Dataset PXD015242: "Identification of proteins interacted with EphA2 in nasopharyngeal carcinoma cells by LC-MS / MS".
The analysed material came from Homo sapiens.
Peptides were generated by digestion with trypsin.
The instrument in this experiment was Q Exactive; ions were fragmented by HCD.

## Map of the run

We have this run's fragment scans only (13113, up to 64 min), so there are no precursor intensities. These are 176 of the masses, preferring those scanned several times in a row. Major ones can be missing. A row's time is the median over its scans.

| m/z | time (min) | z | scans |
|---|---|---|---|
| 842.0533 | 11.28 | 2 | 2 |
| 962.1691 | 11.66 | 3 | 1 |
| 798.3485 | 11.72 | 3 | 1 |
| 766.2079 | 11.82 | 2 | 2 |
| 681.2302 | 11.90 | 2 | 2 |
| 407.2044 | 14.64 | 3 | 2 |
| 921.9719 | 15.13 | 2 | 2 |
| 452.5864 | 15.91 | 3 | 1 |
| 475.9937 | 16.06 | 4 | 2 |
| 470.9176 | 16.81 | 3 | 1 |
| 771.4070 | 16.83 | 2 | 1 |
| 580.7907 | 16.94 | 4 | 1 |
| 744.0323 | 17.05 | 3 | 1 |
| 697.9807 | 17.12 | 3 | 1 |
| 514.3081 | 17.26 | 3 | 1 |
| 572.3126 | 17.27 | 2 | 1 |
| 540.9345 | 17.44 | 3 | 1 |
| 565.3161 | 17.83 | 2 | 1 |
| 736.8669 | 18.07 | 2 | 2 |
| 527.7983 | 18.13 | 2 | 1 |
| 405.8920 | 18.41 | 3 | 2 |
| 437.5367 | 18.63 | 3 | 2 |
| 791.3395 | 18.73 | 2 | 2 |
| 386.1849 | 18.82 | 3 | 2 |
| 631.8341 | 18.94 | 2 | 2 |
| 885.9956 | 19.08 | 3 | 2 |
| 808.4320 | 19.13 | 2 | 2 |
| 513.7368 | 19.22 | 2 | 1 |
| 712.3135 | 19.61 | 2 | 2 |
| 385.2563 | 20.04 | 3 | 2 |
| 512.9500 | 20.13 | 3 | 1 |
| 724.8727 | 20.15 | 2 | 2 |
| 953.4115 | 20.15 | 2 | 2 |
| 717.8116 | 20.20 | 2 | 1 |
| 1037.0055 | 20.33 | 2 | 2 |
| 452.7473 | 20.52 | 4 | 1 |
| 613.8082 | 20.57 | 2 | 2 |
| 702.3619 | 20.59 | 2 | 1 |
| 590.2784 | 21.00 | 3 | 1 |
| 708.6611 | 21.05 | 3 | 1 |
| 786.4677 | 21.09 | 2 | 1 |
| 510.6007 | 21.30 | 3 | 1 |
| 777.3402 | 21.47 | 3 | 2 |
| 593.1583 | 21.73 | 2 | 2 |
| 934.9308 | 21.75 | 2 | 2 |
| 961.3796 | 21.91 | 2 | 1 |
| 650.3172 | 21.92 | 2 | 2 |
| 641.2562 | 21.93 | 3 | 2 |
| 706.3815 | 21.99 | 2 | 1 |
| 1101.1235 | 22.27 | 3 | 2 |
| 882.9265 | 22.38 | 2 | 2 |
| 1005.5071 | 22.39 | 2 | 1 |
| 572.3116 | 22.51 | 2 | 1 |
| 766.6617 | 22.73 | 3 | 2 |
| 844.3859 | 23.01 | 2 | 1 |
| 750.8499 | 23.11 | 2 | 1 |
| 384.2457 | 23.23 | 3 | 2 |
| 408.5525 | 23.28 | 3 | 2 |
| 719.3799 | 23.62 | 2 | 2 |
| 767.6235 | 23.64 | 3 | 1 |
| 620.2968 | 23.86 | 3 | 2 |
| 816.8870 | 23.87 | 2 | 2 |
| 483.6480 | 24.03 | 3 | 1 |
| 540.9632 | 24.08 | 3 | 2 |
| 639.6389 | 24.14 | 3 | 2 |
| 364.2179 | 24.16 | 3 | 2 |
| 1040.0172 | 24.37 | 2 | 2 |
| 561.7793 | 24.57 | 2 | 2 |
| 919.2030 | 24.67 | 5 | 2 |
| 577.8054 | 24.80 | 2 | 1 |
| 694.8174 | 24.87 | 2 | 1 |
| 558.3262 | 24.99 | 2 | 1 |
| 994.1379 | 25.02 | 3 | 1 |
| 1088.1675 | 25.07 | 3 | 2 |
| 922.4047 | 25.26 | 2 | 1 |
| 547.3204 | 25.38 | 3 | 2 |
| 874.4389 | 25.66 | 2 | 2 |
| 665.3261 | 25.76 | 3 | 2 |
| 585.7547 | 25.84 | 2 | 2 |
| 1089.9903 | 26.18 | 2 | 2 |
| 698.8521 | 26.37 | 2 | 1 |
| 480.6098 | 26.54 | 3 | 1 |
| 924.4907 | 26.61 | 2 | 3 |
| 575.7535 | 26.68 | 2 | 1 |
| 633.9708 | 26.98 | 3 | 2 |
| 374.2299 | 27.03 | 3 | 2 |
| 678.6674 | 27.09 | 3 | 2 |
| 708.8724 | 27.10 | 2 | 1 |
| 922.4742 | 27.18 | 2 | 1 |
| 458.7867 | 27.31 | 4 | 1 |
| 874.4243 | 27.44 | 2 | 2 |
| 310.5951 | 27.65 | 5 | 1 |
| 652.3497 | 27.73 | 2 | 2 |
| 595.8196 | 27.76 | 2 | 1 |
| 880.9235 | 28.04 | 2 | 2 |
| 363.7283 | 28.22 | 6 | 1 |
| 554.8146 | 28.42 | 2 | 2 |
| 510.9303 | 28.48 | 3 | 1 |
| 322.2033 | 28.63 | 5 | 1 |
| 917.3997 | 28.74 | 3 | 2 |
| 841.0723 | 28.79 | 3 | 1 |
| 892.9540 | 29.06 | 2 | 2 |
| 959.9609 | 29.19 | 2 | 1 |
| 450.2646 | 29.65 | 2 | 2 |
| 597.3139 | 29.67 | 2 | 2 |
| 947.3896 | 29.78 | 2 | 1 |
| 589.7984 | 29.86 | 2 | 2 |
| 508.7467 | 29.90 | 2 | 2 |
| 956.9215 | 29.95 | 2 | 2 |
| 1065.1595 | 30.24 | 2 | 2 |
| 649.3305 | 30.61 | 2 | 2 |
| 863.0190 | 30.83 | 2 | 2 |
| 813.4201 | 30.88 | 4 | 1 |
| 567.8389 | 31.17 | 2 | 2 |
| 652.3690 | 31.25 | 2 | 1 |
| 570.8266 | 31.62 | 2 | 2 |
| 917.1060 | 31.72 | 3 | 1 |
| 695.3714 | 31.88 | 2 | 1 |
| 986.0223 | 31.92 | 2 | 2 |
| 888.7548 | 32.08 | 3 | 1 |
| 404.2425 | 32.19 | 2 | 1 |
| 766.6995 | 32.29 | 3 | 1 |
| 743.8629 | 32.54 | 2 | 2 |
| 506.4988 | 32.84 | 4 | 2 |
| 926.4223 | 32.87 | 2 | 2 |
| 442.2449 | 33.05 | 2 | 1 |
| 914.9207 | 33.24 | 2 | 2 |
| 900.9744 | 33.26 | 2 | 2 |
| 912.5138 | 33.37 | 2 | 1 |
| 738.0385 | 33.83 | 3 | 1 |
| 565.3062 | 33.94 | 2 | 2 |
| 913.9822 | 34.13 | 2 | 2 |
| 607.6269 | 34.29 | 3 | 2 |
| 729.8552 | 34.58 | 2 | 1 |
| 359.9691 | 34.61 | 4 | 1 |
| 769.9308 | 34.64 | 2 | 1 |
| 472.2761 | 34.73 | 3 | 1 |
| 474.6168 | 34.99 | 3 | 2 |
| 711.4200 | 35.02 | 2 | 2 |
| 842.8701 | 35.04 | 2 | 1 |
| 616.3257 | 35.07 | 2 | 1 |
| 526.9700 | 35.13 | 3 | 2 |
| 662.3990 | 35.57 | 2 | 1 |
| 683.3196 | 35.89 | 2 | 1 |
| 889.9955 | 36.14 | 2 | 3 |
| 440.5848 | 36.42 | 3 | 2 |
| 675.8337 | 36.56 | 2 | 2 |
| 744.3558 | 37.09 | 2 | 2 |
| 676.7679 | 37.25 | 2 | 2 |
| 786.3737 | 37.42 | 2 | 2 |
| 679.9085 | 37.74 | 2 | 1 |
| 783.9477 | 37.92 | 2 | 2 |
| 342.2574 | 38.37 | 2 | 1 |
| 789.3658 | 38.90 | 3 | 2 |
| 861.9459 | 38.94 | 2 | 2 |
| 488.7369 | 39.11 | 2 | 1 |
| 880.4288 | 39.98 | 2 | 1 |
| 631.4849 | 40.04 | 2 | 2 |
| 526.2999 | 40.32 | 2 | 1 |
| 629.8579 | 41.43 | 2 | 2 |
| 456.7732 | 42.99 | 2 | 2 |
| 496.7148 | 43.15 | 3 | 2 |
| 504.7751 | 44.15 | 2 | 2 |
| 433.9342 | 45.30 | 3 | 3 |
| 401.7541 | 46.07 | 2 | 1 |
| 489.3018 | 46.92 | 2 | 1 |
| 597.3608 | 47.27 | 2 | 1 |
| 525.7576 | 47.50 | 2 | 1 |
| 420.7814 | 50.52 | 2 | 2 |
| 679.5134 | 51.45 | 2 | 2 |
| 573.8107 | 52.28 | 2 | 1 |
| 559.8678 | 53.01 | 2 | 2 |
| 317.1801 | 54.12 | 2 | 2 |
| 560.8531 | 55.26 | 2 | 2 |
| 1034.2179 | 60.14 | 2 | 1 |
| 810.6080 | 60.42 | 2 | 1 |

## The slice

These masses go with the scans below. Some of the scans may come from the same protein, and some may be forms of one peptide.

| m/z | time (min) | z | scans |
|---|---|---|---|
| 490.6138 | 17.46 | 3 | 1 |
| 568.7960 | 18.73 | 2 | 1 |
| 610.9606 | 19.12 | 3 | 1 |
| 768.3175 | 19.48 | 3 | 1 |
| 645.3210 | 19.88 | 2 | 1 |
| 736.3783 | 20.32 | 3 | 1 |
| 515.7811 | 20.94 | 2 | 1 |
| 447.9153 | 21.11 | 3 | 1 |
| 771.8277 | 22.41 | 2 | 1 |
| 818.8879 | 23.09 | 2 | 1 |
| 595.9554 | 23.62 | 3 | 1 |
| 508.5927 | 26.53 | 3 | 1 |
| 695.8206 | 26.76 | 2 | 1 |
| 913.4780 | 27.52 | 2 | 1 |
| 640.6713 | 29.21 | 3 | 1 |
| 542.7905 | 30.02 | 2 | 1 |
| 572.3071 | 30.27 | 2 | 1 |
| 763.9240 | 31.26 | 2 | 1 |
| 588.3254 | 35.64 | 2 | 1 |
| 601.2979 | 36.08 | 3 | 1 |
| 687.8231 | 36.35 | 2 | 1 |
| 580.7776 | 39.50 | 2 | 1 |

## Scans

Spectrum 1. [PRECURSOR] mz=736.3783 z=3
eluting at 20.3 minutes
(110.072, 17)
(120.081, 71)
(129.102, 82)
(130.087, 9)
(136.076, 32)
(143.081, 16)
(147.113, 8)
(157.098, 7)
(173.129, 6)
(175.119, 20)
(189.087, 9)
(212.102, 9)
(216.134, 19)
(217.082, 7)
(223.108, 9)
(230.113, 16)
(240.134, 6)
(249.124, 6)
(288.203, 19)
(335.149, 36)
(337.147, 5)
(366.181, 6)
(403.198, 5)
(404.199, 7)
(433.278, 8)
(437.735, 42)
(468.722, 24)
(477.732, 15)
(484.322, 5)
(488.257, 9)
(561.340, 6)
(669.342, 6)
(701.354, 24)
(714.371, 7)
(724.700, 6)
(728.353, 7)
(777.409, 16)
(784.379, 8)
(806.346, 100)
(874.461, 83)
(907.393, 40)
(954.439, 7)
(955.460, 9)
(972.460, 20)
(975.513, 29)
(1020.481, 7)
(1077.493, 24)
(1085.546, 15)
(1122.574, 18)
Plausible peptides: {"DTSKPTPGTSLFTPSEGAASKK": "high"}
Protein: Zinc finger protein 609 (ZNF609, O15014)
Explained peaks:
120.081 imm F
129.102 y1-H2O+
130.087 y1-NH3+
147.113 y1+
189.087 a2+
212.102 internal AAS-H2O
217.082 b2+
230.113 internal AAS
433.278 y4+
437.735 y9++
477.732 b10-H2O++
488.257 y10++
561.340 y6+
777.409 y8+
784.379 b8+
874.461 y9+
954.439 b10-H2O+
972.460 b10+
975.513 y10+
1085.546 b11+
1122.574 y11+

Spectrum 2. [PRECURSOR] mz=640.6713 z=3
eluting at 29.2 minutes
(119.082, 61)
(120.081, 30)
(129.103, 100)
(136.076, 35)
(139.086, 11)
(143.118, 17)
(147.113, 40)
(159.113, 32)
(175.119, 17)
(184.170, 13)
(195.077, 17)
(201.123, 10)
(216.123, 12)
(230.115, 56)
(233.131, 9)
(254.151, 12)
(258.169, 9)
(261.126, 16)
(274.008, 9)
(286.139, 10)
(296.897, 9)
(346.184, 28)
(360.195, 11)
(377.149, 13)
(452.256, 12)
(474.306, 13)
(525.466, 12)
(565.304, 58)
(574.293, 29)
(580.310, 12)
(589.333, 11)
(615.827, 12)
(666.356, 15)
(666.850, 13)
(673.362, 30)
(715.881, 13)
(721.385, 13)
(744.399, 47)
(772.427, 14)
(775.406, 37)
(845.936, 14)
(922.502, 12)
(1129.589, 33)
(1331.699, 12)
Plausible peptides: {"TQM[+15.9949]LVTTPEKWDVVTR": "very high"}
Protein: Activating signal cointegrator 1 complex subunit 3 (ASCC3, Q8N3C0)
Explained peaks:
175.119 y1+
230.115 b2+
360.195 internal M[+15.9949]LV
377.149 b3+
452.256 y7++
474.306 y4+
565.304 y9++
589.333 y5+
615.827 y10++
666.356 y11++
715.881 y12++
772.427 y13++
775.406 y6+
845.936 y14++
1129.589 y9+
1331.699 y11+

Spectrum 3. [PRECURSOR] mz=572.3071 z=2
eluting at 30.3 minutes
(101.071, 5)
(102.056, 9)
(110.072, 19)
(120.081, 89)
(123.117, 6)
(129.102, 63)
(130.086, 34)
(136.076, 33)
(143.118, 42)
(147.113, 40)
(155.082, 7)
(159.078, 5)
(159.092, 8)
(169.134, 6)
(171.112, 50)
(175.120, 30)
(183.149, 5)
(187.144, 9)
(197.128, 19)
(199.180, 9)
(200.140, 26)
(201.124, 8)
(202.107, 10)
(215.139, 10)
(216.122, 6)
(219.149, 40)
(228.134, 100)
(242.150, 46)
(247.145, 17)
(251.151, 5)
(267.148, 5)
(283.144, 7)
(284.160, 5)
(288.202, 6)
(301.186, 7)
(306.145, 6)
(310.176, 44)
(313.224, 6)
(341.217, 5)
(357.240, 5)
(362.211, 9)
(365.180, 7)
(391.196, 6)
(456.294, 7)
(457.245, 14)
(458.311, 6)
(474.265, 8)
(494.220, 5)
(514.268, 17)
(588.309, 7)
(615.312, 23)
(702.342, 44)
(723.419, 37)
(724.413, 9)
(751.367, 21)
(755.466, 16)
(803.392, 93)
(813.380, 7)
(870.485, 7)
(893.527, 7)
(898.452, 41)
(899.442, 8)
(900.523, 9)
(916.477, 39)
Plausible peptides: {"GGILTSTGFYK": "very high"}
Protein: AT-rich interactive domain-containing protein 2 (ARID2, Q68CP9)
Explained peaks:
120.081 imm F
129.102 y1-H2O+
130.086 y1-NH3+
136.076 imm Y
143.118 internal GI-CO
147.113 y1+
159.078 internal TG
171.112 internal GI
187.144 internal LT-CO
197.128 internal LT-H2O
200.140 a3+
215.139 internal LT
228.134 b3+
306.145 internal TGF
310.176 y2+
313.224 a4+
341.217 b4+
457.245 y3+
514.268 y4+
615.312 y5+
702.342 y6+
803.392 y7+
899.442 y8-NH3+
916.477 y8+

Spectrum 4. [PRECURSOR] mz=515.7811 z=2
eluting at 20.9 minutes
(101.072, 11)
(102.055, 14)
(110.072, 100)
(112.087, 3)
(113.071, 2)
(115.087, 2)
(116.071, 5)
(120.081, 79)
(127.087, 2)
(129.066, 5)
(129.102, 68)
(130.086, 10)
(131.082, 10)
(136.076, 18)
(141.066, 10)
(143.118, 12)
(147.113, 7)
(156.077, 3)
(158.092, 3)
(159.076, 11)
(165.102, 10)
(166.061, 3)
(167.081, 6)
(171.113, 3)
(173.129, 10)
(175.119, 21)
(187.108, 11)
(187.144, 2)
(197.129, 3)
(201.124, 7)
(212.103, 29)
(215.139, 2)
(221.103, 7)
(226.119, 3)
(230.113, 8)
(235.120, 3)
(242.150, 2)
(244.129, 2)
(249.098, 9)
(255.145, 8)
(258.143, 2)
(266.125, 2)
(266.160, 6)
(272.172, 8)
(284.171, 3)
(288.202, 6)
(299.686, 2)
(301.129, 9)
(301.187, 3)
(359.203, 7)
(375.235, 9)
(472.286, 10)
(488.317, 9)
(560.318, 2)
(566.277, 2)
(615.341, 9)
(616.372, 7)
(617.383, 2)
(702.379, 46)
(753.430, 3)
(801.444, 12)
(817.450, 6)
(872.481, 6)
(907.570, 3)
Plausible peptides: {"ASAVSE[+14.0157]LSPR": "high"}
Protein: Thyroid hormone receptor-associated protein 3 (THRAP3, Q9Y2W1)
Explained peaks:
112.087 imm R-NH3
131.082 a2+
141.066 b2-H2O+
158.092 y1-NH3+
159.076 b2+
175.119 y1+
212.103 b3-H2O+
230.113 b3+
255.145 y2-NH3+
258.143 internal SAV
272.172 y2+
359.203 y3+
472.286 y4+
615.341 y5+
702.379 y6+
801.444 y7+
872.481 y8+

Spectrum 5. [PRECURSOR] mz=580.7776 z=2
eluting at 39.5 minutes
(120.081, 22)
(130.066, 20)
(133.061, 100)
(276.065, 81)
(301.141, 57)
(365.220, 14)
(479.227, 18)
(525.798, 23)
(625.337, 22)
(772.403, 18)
Plausible peptides: {"DC[+57.0215]IFPYAFK": "very high"}
Protein: DNA polymerase alpha catalytic subunit (POLA1, P09884)
Explained peaks:
120.081 imm F
276.065 b2+
365.220 y3+
479.227 internal FPYA
625.337 y5+
772.403 y6+

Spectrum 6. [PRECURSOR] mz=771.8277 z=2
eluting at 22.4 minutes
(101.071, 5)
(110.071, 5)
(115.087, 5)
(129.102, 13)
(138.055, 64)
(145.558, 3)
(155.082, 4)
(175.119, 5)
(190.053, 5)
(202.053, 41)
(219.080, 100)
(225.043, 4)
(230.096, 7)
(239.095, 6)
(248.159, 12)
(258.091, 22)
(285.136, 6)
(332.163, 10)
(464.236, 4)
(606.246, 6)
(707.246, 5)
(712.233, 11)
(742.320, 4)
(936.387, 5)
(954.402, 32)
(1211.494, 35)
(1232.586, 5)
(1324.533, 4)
Plausible peptides: {"AM[+15.9949]LPC[+57.0215]PDYDTDTK": "very high"}
Protein: Activating signal cointegrator 1 complex subunit 3 (ASCC3, Q8N3C0)
Explained peaks:
129.102 y1-H2O+
155.082 b2-CH4SO+
219.080 b2+
230.096 internal PC[+57.0215]-CO
248.159 y2+
258.091 internal PC[+57.0215]
332.163 b3+
464.236 y4+
606.246 y10++
707.246 internal PDYDTD
742.320 y6+
936.387 y8-H2O+
954.402 y8+
1211.494 y10+

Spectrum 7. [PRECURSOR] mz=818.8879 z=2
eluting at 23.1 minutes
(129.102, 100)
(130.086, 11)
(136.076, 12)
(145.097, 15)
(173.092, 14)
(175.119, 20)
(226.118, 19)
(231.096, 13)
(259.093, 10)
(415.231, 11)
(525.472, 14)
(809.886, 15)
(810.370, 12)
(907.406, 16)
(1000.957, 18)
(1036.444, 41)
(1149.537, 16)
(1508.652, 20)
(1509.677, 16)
Plausible peptides: {"KTEELEEESFPE[+14.0157]R": "moderate"}
Protein: Thyroid hormone receptor-associated protein 3 (THRAP3, Q9Y2W1), if the peptide is right
Explained peaks:
175.119 y1+
415.231 y3+
809.886 precursor-H2O++
810.370 precursor-NH3++
907.406 y7+
1036.444 y8+
1149.537 y9+
1508.652 y12+

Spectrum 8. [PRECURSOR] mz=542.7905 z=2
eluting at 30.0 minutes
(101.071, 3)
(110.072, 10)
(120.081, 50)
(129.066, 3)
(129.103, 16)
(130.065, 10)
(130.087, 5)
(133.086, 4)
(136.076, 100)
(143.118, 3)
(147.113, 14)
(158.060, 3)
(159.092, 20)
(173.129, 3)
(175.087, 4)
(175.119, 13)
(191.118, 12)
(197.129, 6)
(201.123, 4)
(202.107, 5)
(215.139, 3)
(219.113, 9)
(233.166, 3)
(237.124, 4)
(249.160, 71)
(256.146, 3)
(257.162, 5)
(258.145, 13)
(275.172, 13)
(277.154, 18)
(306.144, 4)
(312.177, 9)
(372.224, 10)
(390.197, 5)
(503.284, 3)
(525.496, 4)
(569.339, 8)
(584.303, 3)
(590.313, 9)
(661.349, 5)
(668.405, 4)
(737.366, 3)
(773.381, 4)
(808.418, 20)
Plausible peptides: {"YIFASLDQK": "very high"}
Protein: A-kinase anchor protein 13 (AKAP13, Q12802)
Explained peaks:
101.071 imm Q
120.081 imm F
129.103 y1-H2O+
130.087 y1-NH3+
136.076 imm Y
147.113 y1+
173.129 internal SL-CO
191.118 internal FA-CO
201.123 internal SL
219.113 internal FA
249.160 a2+
257.162 y2-H2O+
258.145 y2-NH3+
275.172 y2+
277.154 b2+
306.144 internal FAS
390.197 y3+
503.284 y4+
590.313 y5+
661.349 y6+
808.418 y7+

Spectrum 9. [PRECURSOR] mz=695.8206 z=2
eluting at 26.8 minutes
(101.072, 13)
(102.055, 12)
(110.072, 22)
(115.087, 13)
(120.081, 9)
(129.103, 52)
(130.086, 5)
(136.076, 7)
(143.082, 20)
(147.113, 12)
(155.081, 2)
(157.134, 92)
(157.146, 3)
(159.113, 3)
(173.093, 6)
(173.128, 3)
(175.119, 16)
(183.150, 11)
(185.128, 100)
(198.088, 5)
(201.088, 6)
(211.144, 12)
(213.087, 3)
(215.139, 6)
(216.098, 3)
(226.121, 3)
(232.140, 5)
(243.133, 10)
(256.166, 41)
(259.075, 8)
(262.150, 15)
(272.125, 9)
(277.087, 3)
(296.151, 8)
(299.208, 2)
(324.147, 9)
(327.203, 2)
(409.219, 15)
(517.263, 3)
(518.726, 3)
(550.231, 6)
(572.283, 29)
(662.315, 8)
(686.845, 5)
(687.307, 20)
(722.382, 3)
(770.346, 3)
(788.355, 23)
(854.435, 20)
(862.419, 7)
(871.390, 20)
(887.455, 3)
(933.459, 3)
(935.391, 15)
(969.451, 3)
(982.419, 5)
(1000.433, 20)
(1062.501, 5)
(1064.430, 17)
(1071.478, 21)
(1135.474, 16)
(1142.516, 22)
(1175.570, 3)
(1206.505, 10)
Plausible peptides: {"ALAAEM[+15.9949]TDYFSR": "very high"}
Protein: Activating signal cointegrator 1 complex subunit 3 (ASCC3, Q8N3C0)
Explained peaks:
102.055 imm E
115.087 internal AA-CO
120.081 imm F
136.076 imm Y
143.082 internal AA
157.134 a2+
173.093 internal AE-CO
175.119 y1+
185.128 b2+
201.088 internal AE
256.166 b3+
259.075 internal EM[+15.9949]-H2O
262.150 y2+
272.125 internal AAE
277.087 internal EM[+15.9949]
299.208 a4+
327.203 b4+
409.219 y3+
572.283 y4+
687.307 y5+
770.346 y6-H2O+
788.355 y6+
871.390 y7-CH4SO+
935.391 y7+
982.419 b9+
1000.433 y8-CH4SO+
1064.430 y8+
1071.478 y9-CH4SO+
1135.474 y9+
1142.516 y10-CH4SO+
1206.505 y10+

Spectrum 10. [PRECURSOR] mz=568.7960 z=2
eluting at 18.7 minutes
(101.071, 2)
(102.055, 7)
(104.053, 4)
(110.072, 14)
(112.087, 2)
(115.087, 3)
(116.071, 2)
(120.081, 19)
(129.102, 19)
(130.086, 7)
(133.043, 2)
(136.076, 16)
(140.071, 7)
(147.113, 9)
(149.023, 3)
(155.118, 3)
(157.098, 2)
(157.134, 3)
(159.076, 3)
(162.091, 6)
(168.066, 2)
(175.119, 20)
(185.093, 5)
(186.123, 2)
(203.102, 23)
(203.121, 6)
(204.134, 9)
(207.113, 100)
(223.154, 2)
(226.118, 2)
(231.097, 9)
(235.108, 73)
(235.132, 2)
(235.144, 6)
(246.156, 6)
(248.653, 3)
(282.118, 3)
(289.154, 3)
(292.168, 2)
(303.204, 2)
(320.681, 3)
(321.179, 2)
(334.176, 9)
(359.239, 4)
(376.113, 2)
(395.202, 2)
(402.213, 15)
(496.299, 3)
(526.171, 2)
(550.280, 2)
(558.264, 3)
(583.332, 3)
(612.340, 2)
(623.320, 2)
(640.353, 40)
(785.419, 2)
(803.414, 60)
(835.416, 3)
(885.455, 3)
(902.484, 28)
Plausible peptides: {"SFVYGSHLAR": "very high"}
Protein: Zinc finger protein 316 (ZNF316, A6NFI3)
Explained peaks:
110.072 imm H
112.087 imm R-NH3
120.081 imm F
136.076 imm Y
175.119 y1+
207.113 a2+
235.108 b2+
246.156 y2+
282.118 internal GSH
292.168 y5++
320.681 y6++
334.176 b3+
359.239 y3+
395.202 internal GSHL
402.213 y7++
496.299 y4+
583.332 y5+
623.320 y6-NH3+
640.353 y6+
803.414 y7+
885.455 y8-NH3+
902.484 y8+

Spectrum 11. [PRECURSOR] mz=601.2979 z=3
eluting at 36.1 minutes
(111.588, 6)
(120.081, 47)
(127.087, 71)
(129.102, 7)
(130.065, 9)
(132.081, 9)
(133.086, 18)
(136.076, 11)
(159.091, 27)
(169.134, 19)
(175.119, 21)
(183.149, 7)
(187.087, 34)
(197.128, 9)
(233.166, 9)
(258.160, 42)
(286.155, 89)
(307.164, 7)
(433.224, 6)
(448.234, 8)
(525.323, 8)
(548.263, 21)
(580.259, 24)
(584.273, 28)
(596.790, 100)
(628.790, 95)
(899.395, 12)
Plausible peptides: {"VWFLPPVC[+57.0215]M[+15.9949]AHC[+57.0215]IR": "high"}
Protein: Constitutive coactivator of PPAR-gamma-like protein 1 (FAM120A, Q9NZB2)
Explained peaks:
120.081 imm F
159.091 imm W
169.134 internal PV-CO
175.119 y1+
197.128 internal PV
258.160 a2+
286.155 b2+
433.224 b3+
448.234 y3+
548.263 y9-CH4SO++
580.259 y9++
596.790 y10-CH4SO++
628.790 y10++
899.395 y7-CH4SO+

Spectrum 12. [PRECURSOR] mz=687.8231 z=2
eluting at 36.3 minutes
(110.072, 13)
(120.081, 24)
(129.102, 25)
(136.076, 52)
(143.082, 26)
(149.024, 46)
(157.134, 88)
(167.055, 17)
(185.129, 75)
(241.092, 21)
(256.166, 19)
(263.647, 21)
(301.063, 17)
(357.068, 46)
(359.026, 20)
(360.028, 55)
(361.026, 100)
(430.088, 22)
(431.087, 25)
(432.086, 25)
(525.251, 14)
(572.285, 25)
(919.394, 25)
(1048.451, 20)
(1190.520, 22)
Against scan 9, this peptide measures about 16.00 Da lighter. Recurring here: scan 9's b2+, b3+ and y4+. Shifted by that mass: that scan's y7+ to 919.394, y8+ to 1048.451, y10+ to 1190.520.
Plausible peptides: {"ALAAEMTDYFSR": "high"}
Protein: Activating signal cointegrator 1 complex subunit 3 (ASCC3, Q8N3C0)
Explained peaks:
120.081 imm F
136.076 imm Y
143.082 internal AA
157.134 a2+
185.129 b2+
256.166 b3+
572.285 y4+
919.394 y7+
1048.451 y8+
1190.520 y10+

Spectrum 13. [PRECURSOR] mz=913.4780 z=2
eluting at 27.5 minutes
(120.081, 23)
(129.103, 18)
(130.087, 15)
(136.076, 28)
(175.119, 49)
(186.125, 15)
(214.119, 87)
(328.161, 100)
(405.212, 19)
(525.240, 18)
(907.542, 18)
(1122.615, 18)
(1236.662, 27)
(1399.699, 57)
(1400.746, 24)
Plausible peptides: {"VNNVYDVDNKTYLIR": "high"}
Protein: Ribosome quality control complex subunit NEMF (NEMF, O60524)
Explained peaks:
136.076 imm Y
175.119 y1+
186.125 a2+
214.119 b2+
328.161 b3+
907.542 y7+
1236.662 y10+
1399.699 y11+

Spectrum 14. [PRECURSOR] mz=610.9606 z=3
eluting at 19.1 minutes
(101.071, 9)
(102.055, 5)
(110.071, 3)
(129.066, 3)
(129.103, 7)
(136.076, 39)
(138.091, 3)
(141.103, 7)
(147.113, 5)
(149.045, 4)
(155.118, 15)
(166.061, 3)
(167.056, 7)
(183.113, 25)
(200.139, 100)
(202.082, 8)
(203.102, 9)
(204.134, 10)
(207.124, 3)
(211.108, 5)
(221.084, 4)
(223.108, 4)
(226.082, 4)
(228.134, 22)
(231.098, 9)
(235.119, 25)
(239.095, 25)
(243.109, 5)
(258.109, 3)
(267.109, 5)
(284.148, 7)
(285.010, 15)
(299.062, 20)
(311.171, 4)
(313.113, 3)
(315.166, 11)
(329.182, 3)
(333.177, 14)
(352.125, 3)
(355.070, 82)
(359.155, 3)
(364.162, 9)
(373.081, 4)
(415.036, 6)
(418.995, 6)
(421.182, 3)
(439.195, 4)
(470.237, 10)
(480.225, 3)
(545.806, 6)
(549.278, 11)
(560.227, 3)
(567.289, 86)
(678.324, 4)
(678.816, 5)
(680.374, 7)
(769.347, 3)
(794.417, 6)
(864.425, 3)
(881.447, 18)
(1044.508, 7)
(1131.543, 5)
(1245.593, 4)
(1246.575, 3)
Plausible peptides: {"NLTEQNSYSNIPHEGK": "very high"}
Protein: Constitutive coactivator of PPAR-gamma-like protein 1 (FAM120A, Q9NZB2) (or a close relative)
Explained peaks:
101.071 imm Q
102.055 imm E
110.071 imm H
129.103 y1-H2O+
136.076 imm Y
147.113 y1+
200.139 a2+
202.082 internal NS
203.102 internal TE-CO
204.134 y2+
207.124 internal PH-CO
211.108 b2-NH3+
228.134 b2+
231.098 internal TE
235.119 internal PH
243.109 internal QN
258.109 internal EQ
267.109 internal HE
284.148 y5++
311.171 b3-H2O+
315.166 y3-H2O+
329.182 b3+
333.177 y3+
359.155 internal TEQ
364.162 internal PHE
421.182 internal PHEG
470.237 y4+
549.278 y5-H2O+
567.289 y5+
678.324 y12-H2O++
678.816 y12-NH3++
680.374 y6+
769.347 b7-H2O+
794.417 y7+
864.425 y8-NH3+
881.447 y8+
1044.508 y9+
1131.543 y10+
1245.593 y11+
1246.575 b11-H2O+

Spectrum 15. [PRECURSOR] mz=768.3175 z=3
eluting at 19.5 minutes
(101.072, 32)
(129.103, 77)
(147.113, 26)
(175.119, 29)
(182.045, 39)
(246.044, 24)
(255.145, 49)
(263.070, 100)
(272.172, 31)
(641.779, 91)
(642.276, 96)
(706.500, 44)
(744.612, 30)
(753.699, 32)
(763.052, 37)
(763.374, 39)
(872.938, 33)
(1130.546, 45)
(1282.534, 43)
Plausible peptides: {"DM[+15.9949]AEC[+57.0215]STPLPEDC[+57.0215]SPTHSPR": "low"}
Protein: A-kinase anchor protein 13 (AKAP13, Q12802), if the peptide is right
Explained peaks:
175.119 y1+
255.145 y2-NH3+
263.070 b2+
272.172 y2+
641.779 y11++
642.276 y11++ isotope
1282.534 y11+

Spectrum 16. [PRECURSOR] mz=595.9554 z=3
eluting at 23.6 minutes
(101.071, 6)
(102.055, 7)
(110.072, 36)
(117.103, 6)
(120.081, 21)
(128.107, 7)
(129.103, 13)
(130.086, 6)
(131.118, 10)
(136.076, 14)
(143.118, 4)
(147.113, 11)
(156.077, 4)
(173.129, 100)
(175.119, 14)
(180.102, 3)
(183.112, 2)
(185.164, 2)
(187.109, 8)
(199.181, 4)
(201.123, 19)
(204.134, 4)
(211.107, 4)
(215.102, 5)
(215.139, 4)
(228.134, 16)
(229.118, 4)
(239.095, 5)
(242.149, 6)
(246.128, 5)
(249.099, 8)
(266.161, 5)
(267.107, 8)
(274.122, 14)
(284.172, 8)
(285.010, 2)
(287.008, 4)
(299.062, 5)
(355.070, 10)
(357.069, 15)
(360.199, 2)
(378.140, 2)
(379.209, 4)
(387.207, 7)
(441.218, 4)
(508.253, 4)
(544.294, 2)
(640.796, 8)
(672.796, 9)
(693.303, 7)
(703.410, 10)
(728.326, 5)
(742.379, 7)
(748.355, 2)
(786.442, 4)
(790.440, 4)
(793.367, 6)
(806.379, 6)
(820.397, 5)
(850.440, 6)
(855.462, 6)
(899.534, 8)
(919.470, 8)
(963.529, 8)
Plausible peptides: {"SIIQHEEEFEM[+15.9949]LHK": "high"}
Protein: Chromodomain-helicase-DNA-binding protein 2 (CHD2, O14647)
Explained peaks:
101.071 imm Q
102.055 imm E
110.072 imm H
120.081 imm F
129.103 y1-H2O+
130.086 y1-NH3+
147.113 y1+
173.129 a2+
183.112 b2-H2O+
201.123 b2+
242.149 internal IQ
249.099 internal HE-H2O
266.161 y2-H2O+
267.107 internal HE
284.172 y2+
379.209 internal IQH
508.253 internal IQHE
544.294 y4+
640.796 y10-CH4SO++
672.796 y10++
728.326 y11-NH3++
793.367 y12++
820.397 y6+

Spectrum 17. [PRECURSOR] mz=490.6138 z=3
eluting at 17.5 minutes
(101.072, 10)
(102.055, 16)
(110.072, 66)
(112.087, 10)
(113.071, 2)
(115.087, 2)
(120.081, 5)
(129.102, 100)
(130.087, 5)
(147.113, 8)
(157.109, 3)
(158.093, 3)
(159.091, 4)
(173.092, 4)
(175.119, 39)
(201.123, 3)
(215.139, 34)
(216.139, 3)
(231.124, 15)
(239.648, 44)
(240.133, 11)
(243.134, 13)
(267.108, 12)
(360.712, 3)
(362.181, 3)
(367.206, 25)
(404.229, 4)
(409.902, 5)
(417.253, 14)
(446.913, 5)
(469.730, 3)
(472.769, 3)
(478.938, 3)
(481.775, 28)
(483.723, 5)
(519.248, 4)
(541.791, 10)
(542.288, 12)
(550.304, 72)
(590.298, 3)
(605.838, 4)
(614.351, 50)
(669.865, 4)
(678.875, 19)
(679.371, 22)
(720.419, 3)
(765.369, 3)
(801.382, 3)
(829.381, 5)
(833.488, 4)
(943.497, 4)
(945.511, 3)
Plausible peptides: {"LEKHELIEFRR": "very high"}
Protein: Clathrin heavy chain 1 (CLTC, Q00610)
Explained peaks:
102.055 imm E
110.072 imm H
112.087 imm R-NH3
120.081 imm F
157.109 y1-H2O+
158.093 y1-NH3+
175.119 y1+
215.139 a2+
239.648 y3++
243.134 b2+
267.108 internal HE
360.712 y5++
367.206 y8+++
409.902 y9+++
417.253 y6++
472.769 y7-H2O++
481.775 y7++
541.791 y8-NH3++
542.288 y8-NH3++ isotope
550.304 y8++
605.838 y9-NH3++
614.351 y9++
669.865 y10-H2O++
678.875 y10++
679.371 y10++ isotope
720.419 y5+
945.511 y7-NH3+

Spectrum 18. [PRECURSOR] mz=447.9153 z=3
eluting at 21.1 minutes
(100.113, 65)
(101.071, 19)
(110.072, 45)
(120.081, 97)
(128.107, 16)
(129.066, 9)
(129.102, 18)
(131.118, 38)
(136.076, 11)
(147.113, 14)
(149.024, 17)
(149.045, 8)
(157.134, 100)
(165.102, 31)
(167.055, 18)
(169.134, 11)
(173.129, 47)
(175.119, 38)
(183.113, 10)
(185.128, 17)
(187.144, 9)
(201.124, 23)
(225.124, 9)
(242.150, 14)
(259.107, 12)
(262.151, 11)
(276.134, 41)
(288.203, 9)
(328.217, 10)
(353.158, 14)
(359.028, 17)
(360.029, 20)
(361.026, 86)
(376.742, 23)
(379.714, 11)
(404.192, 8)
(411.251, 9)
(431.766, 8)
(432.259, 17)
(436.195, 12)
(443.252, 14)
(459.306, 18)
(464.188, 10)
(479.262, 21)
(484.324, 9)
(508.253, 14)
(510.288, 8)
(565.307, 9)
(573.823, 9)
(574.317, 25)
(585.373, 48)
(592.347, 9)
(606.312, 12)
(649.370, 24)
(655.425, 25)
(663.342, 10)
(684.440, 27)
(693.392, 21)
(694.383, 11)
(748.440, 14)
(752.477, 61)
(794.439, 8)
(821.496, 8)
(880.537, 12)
Plausible peptides: {"LQTNHVTM[+15.9949]LLR": "high"}
Protein: Ribosome quality control complex subunit NEMF (NEMF, O60524)
Explained peaks:
101.071 imm Q
110.072 imm H
175.119 y1+
225.124 b2-NH3+
242.150 b2+
288.203 y2+
411.251 y7-CH4SO++
443.252 y7++
484.324 y4-CH4SO+
585.373 y5-CH4SO+
606.312 y10-NH3++
649.370 y5+
684.440 y6-CH4SO+
748.440 y6+
821.496 y7-CH4SO+

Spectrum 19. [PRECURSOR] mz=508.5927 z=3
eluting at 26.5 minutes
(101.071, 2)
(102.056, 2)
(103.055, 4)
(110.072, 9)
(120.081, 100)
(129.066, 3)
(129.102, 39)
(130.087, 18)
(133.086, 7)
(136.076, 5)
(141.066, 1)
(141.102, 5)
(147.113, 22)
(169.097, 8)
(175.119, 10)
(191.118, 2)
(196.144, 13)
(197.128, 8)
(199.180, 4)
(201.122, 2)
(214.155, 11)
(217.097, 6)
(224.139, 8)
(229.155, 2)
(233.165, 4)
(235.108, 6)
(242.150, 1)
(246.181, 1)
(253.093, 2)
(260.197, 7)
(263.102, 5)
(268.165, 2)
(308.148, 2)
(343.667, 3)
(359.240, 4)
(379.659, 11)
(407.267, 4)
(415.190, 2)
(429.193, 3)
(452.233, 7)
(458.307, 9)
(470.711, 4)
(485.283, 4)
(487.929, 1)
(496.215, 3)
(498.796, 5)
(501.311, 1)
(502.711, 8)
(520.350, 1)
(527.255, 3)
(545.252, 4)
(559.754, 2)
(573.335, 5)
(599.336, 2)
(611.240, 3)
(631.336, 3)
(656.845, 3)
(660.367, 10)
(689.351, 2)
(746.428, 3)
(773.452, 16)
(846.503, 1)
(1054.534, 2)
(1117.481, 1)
Plausible peptides: {"FDKDHDVM[+15.9949]LFLK": "very high"}
Protein: Ubiquitin carboxyl-terminal hydrolase 7 (USP7, Q93009)
Explained peaks:
110.072 imm H
120.081 imm F
129.102 y1-H2O+
130.087 y1-NH3+
147.113 y1+
235.108 a2+
253.093 internal DH
260.197 y2+
263.102 b2+
379.659 b6++
407.267 y3+
429.193 b7++
496.215 internal DKDH
502.711 b8++
520.350 y4+
599.336 y10-CH4SO++
631.336 y10++
Likely interfering peptide: QILSDVAIR, charge 2, m/z 507.80; its peaks: y1+ 175.119, b2+ 242.150, y3+ 359.240, y4+ 458.307, y5+ 573.335, y6+ 660.367, y7+ 773.452

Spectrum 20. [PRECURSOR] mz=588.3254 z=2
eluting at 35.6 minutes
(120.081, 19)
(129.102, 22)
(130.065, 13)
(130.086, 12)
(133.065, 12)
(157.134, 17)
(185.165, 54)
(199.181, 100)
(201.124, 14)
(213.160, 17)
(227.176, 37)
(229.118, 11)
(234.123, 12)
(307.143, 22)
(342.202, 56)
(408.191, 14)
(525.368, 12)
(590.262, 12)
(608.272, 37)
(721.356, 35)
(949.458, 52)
Plausible peptides: {"ILDILGE[+14.0157]TC[+57.0215]K": "high"}
Protein: Scaffold attachment factor B1 (SAFB, Q15424) (or a close relative)
Explained peaks:
129.102 y1-H2O+
130.086 y1-NH3+
199.181 a2+
201.124 internal LD-CO
227.176 b2+
229.118 internal LD
307.143 y2+
342.202 b3+
408.191 y3+
590.262 y5-H2O+
608.272 y5+
721.356 y6+
949.458 y8+

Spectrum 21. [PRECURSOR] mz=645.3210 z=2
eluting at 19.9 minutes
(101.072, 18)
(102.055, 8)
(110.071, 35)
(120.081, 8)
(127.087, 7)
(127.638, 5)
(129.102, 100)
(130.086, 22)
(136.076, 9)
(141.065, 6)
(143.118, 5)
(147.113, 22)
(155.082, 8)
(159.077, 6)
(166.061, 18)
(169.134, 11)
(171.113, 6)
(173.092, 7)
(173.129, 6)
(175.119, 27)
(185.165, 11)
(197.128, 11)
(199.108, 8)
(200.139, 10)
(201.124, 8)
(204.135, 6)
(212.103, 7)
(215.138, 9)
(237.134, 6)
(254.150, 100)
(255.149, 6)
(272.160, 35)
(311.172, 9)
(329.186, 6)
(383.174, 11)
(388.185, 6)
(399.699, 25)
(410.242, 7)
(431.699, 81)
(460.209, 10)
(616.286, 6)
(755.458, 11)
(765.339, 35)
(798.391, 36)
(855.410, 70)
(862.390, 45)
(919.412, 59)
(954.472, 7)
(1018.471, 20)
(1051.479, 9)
Plausible peptides: {"ASIVGPPM[+15.9949]SC[+57.0215]VR": "very high"}
Protein: Endoribonuclease Dicer (DICER1, Q9UPY3)
Explained peaks:
127.087 internal GP-CO
141.065 b2-H2O+
155.082 internal GP
159.077 b2+
173.129 internal SI-CO
175.119 y1+
201.124 internal SI
254.150 b3-H2O+
272.160 b3+
383.174 y6++
399.699 y7-CH4SO++
410.242 b5-H2O+
431.699 y7++
460.209 y8++
765.339 y6+
798.391 y7-CH4SO+
855.410 y8-CH4SO+
862.390 y7+
919.412 y8+
1018.471 y9+

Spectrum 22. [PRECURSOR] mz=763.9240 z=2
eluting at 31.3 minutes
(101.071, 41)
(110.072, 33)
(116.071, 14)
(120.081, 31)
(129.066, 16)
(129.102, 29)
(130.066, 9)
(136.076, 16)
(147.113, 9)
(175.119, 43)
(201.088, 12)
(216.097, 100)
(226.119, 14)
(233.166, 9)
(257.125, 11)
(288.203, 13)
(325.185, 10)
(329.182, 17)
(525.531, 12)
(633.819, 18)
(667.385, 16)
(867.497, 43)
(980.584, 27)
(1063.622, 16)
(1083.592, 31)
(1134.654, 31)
Plausible peptides: {"TNIAM[+15.9949]LTVLHEIR": "very high"}
Protein: Activating signal cointegrator 1 complex subunit 3 (ASCC3, Q8N3C0)
Explained peaks:
110.072 imm H
175.119 y1+
216.097 b2+
288.203 y2+
329.182 b3+
667.385 y5+
867.497 y7+
980.584 y8+
1063.622 y9-CH4SO+
1134.654 y10-CH4SO+

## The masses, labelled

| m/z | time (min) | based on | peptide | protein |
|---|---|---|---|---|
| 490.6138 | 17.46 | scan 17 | LEKHELIEFRR | CLTC |
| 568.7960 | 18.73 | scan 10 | SFVYGSHLAR | ZNF316 |
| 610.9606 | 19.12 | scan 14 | NLTEQNSYSNIPHEGK | FAM120A (or a close relative) |
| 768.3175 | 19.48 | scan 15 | DM[+15.9949]AEC[+57.0215]STPLPEDC[+57.0215]SPTHSPR (uncertain) | AKAP13, if the peptide is right |
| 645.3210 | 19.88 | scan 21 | ASIVGPPM[+15.9949]SC[+57.0215]VR | DICER1 |
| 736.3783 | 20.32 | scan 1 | DTSKPTPGTSLFTPSEGAASKK | ZNF609 |
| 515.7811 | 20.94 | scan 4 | ASAVSE[+14.0157]LSPR | THRAP3 |
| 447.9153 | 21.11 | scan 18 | LQTNHVTM[+15.9949]LLR | NEMF |
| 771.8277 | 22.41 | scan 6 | AM[+15.9949]LPC[+57.0215]PDYDTDTK | ASCC3 |
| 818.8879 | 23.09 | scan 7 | KTEELEEESFPE[+14.0157]R (uncertain) | THRAP3, if the peptide is right |
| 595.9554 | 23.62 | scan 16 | SIIQHEEEFEM[+15.9949]LHK | CHD2 |
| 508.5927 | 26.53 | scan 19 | FDKDHDVM[+15.9949]LFLK | USP7 |
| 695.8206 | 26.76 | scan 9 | ALAAEM[+15.9949]TDYFSR | ASCC3 |
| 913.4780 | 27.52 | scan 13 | VNNVYDVDNKTYLIR | NEMF |
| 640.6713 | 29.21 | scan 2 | TQM[+15.9949]LVTTPEKWDVVTR | ASCC3 |
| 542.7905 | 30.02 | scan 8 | YIFASLDQK | AKAP13 |
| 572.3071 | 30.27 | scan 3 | GGILTSTGFYK | ARID2 |
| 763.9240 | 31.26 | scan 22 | TNIAM[+15.9949]LTVLHEIR | ASCC3 |
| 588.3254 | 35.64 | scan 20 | ILDILGE[+14.0157]TC[+57.0215]K | SAFB (or a close relative) |
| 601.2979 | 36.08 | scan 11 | VWFLPPVC[+57.0215]M[+15.9949]AHC[+57.0215]IR | FAM120A |
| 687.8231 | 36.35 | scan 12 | ALAAEMTDYFSR | ASCC3 |
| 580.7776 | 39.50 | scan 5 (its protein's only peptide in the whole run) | DC[+57.0215]IFPYAFK | POLA1 (rests on one peptide) |

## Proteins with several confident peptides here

- Scans 2, 6, 9, 12 and 22: 4 peptides of Activating signal cointegrator 1 complex subunit 3 (ASCC3, Q8N3C0). These scans cover residues 506-518, 541-552, 578-593 and 1902-1914 of its 2202 residues.
- Scans 11 and 14: 2 peptides of Constitutive coactivator of PPAR-gamma-like protein 1 (FAM120A, Q9NZB2). These scans cover residues 136-149 and 411-426 of its 1118 residues. 1 of the peptides could also come from a close relative.
- Scans 13 and 18: 2 peptides of Ribosome quality control complex subunit NEMF (NEMF, O60524). These scans cover residues 26-40 and 401-411 of its 1076 residues.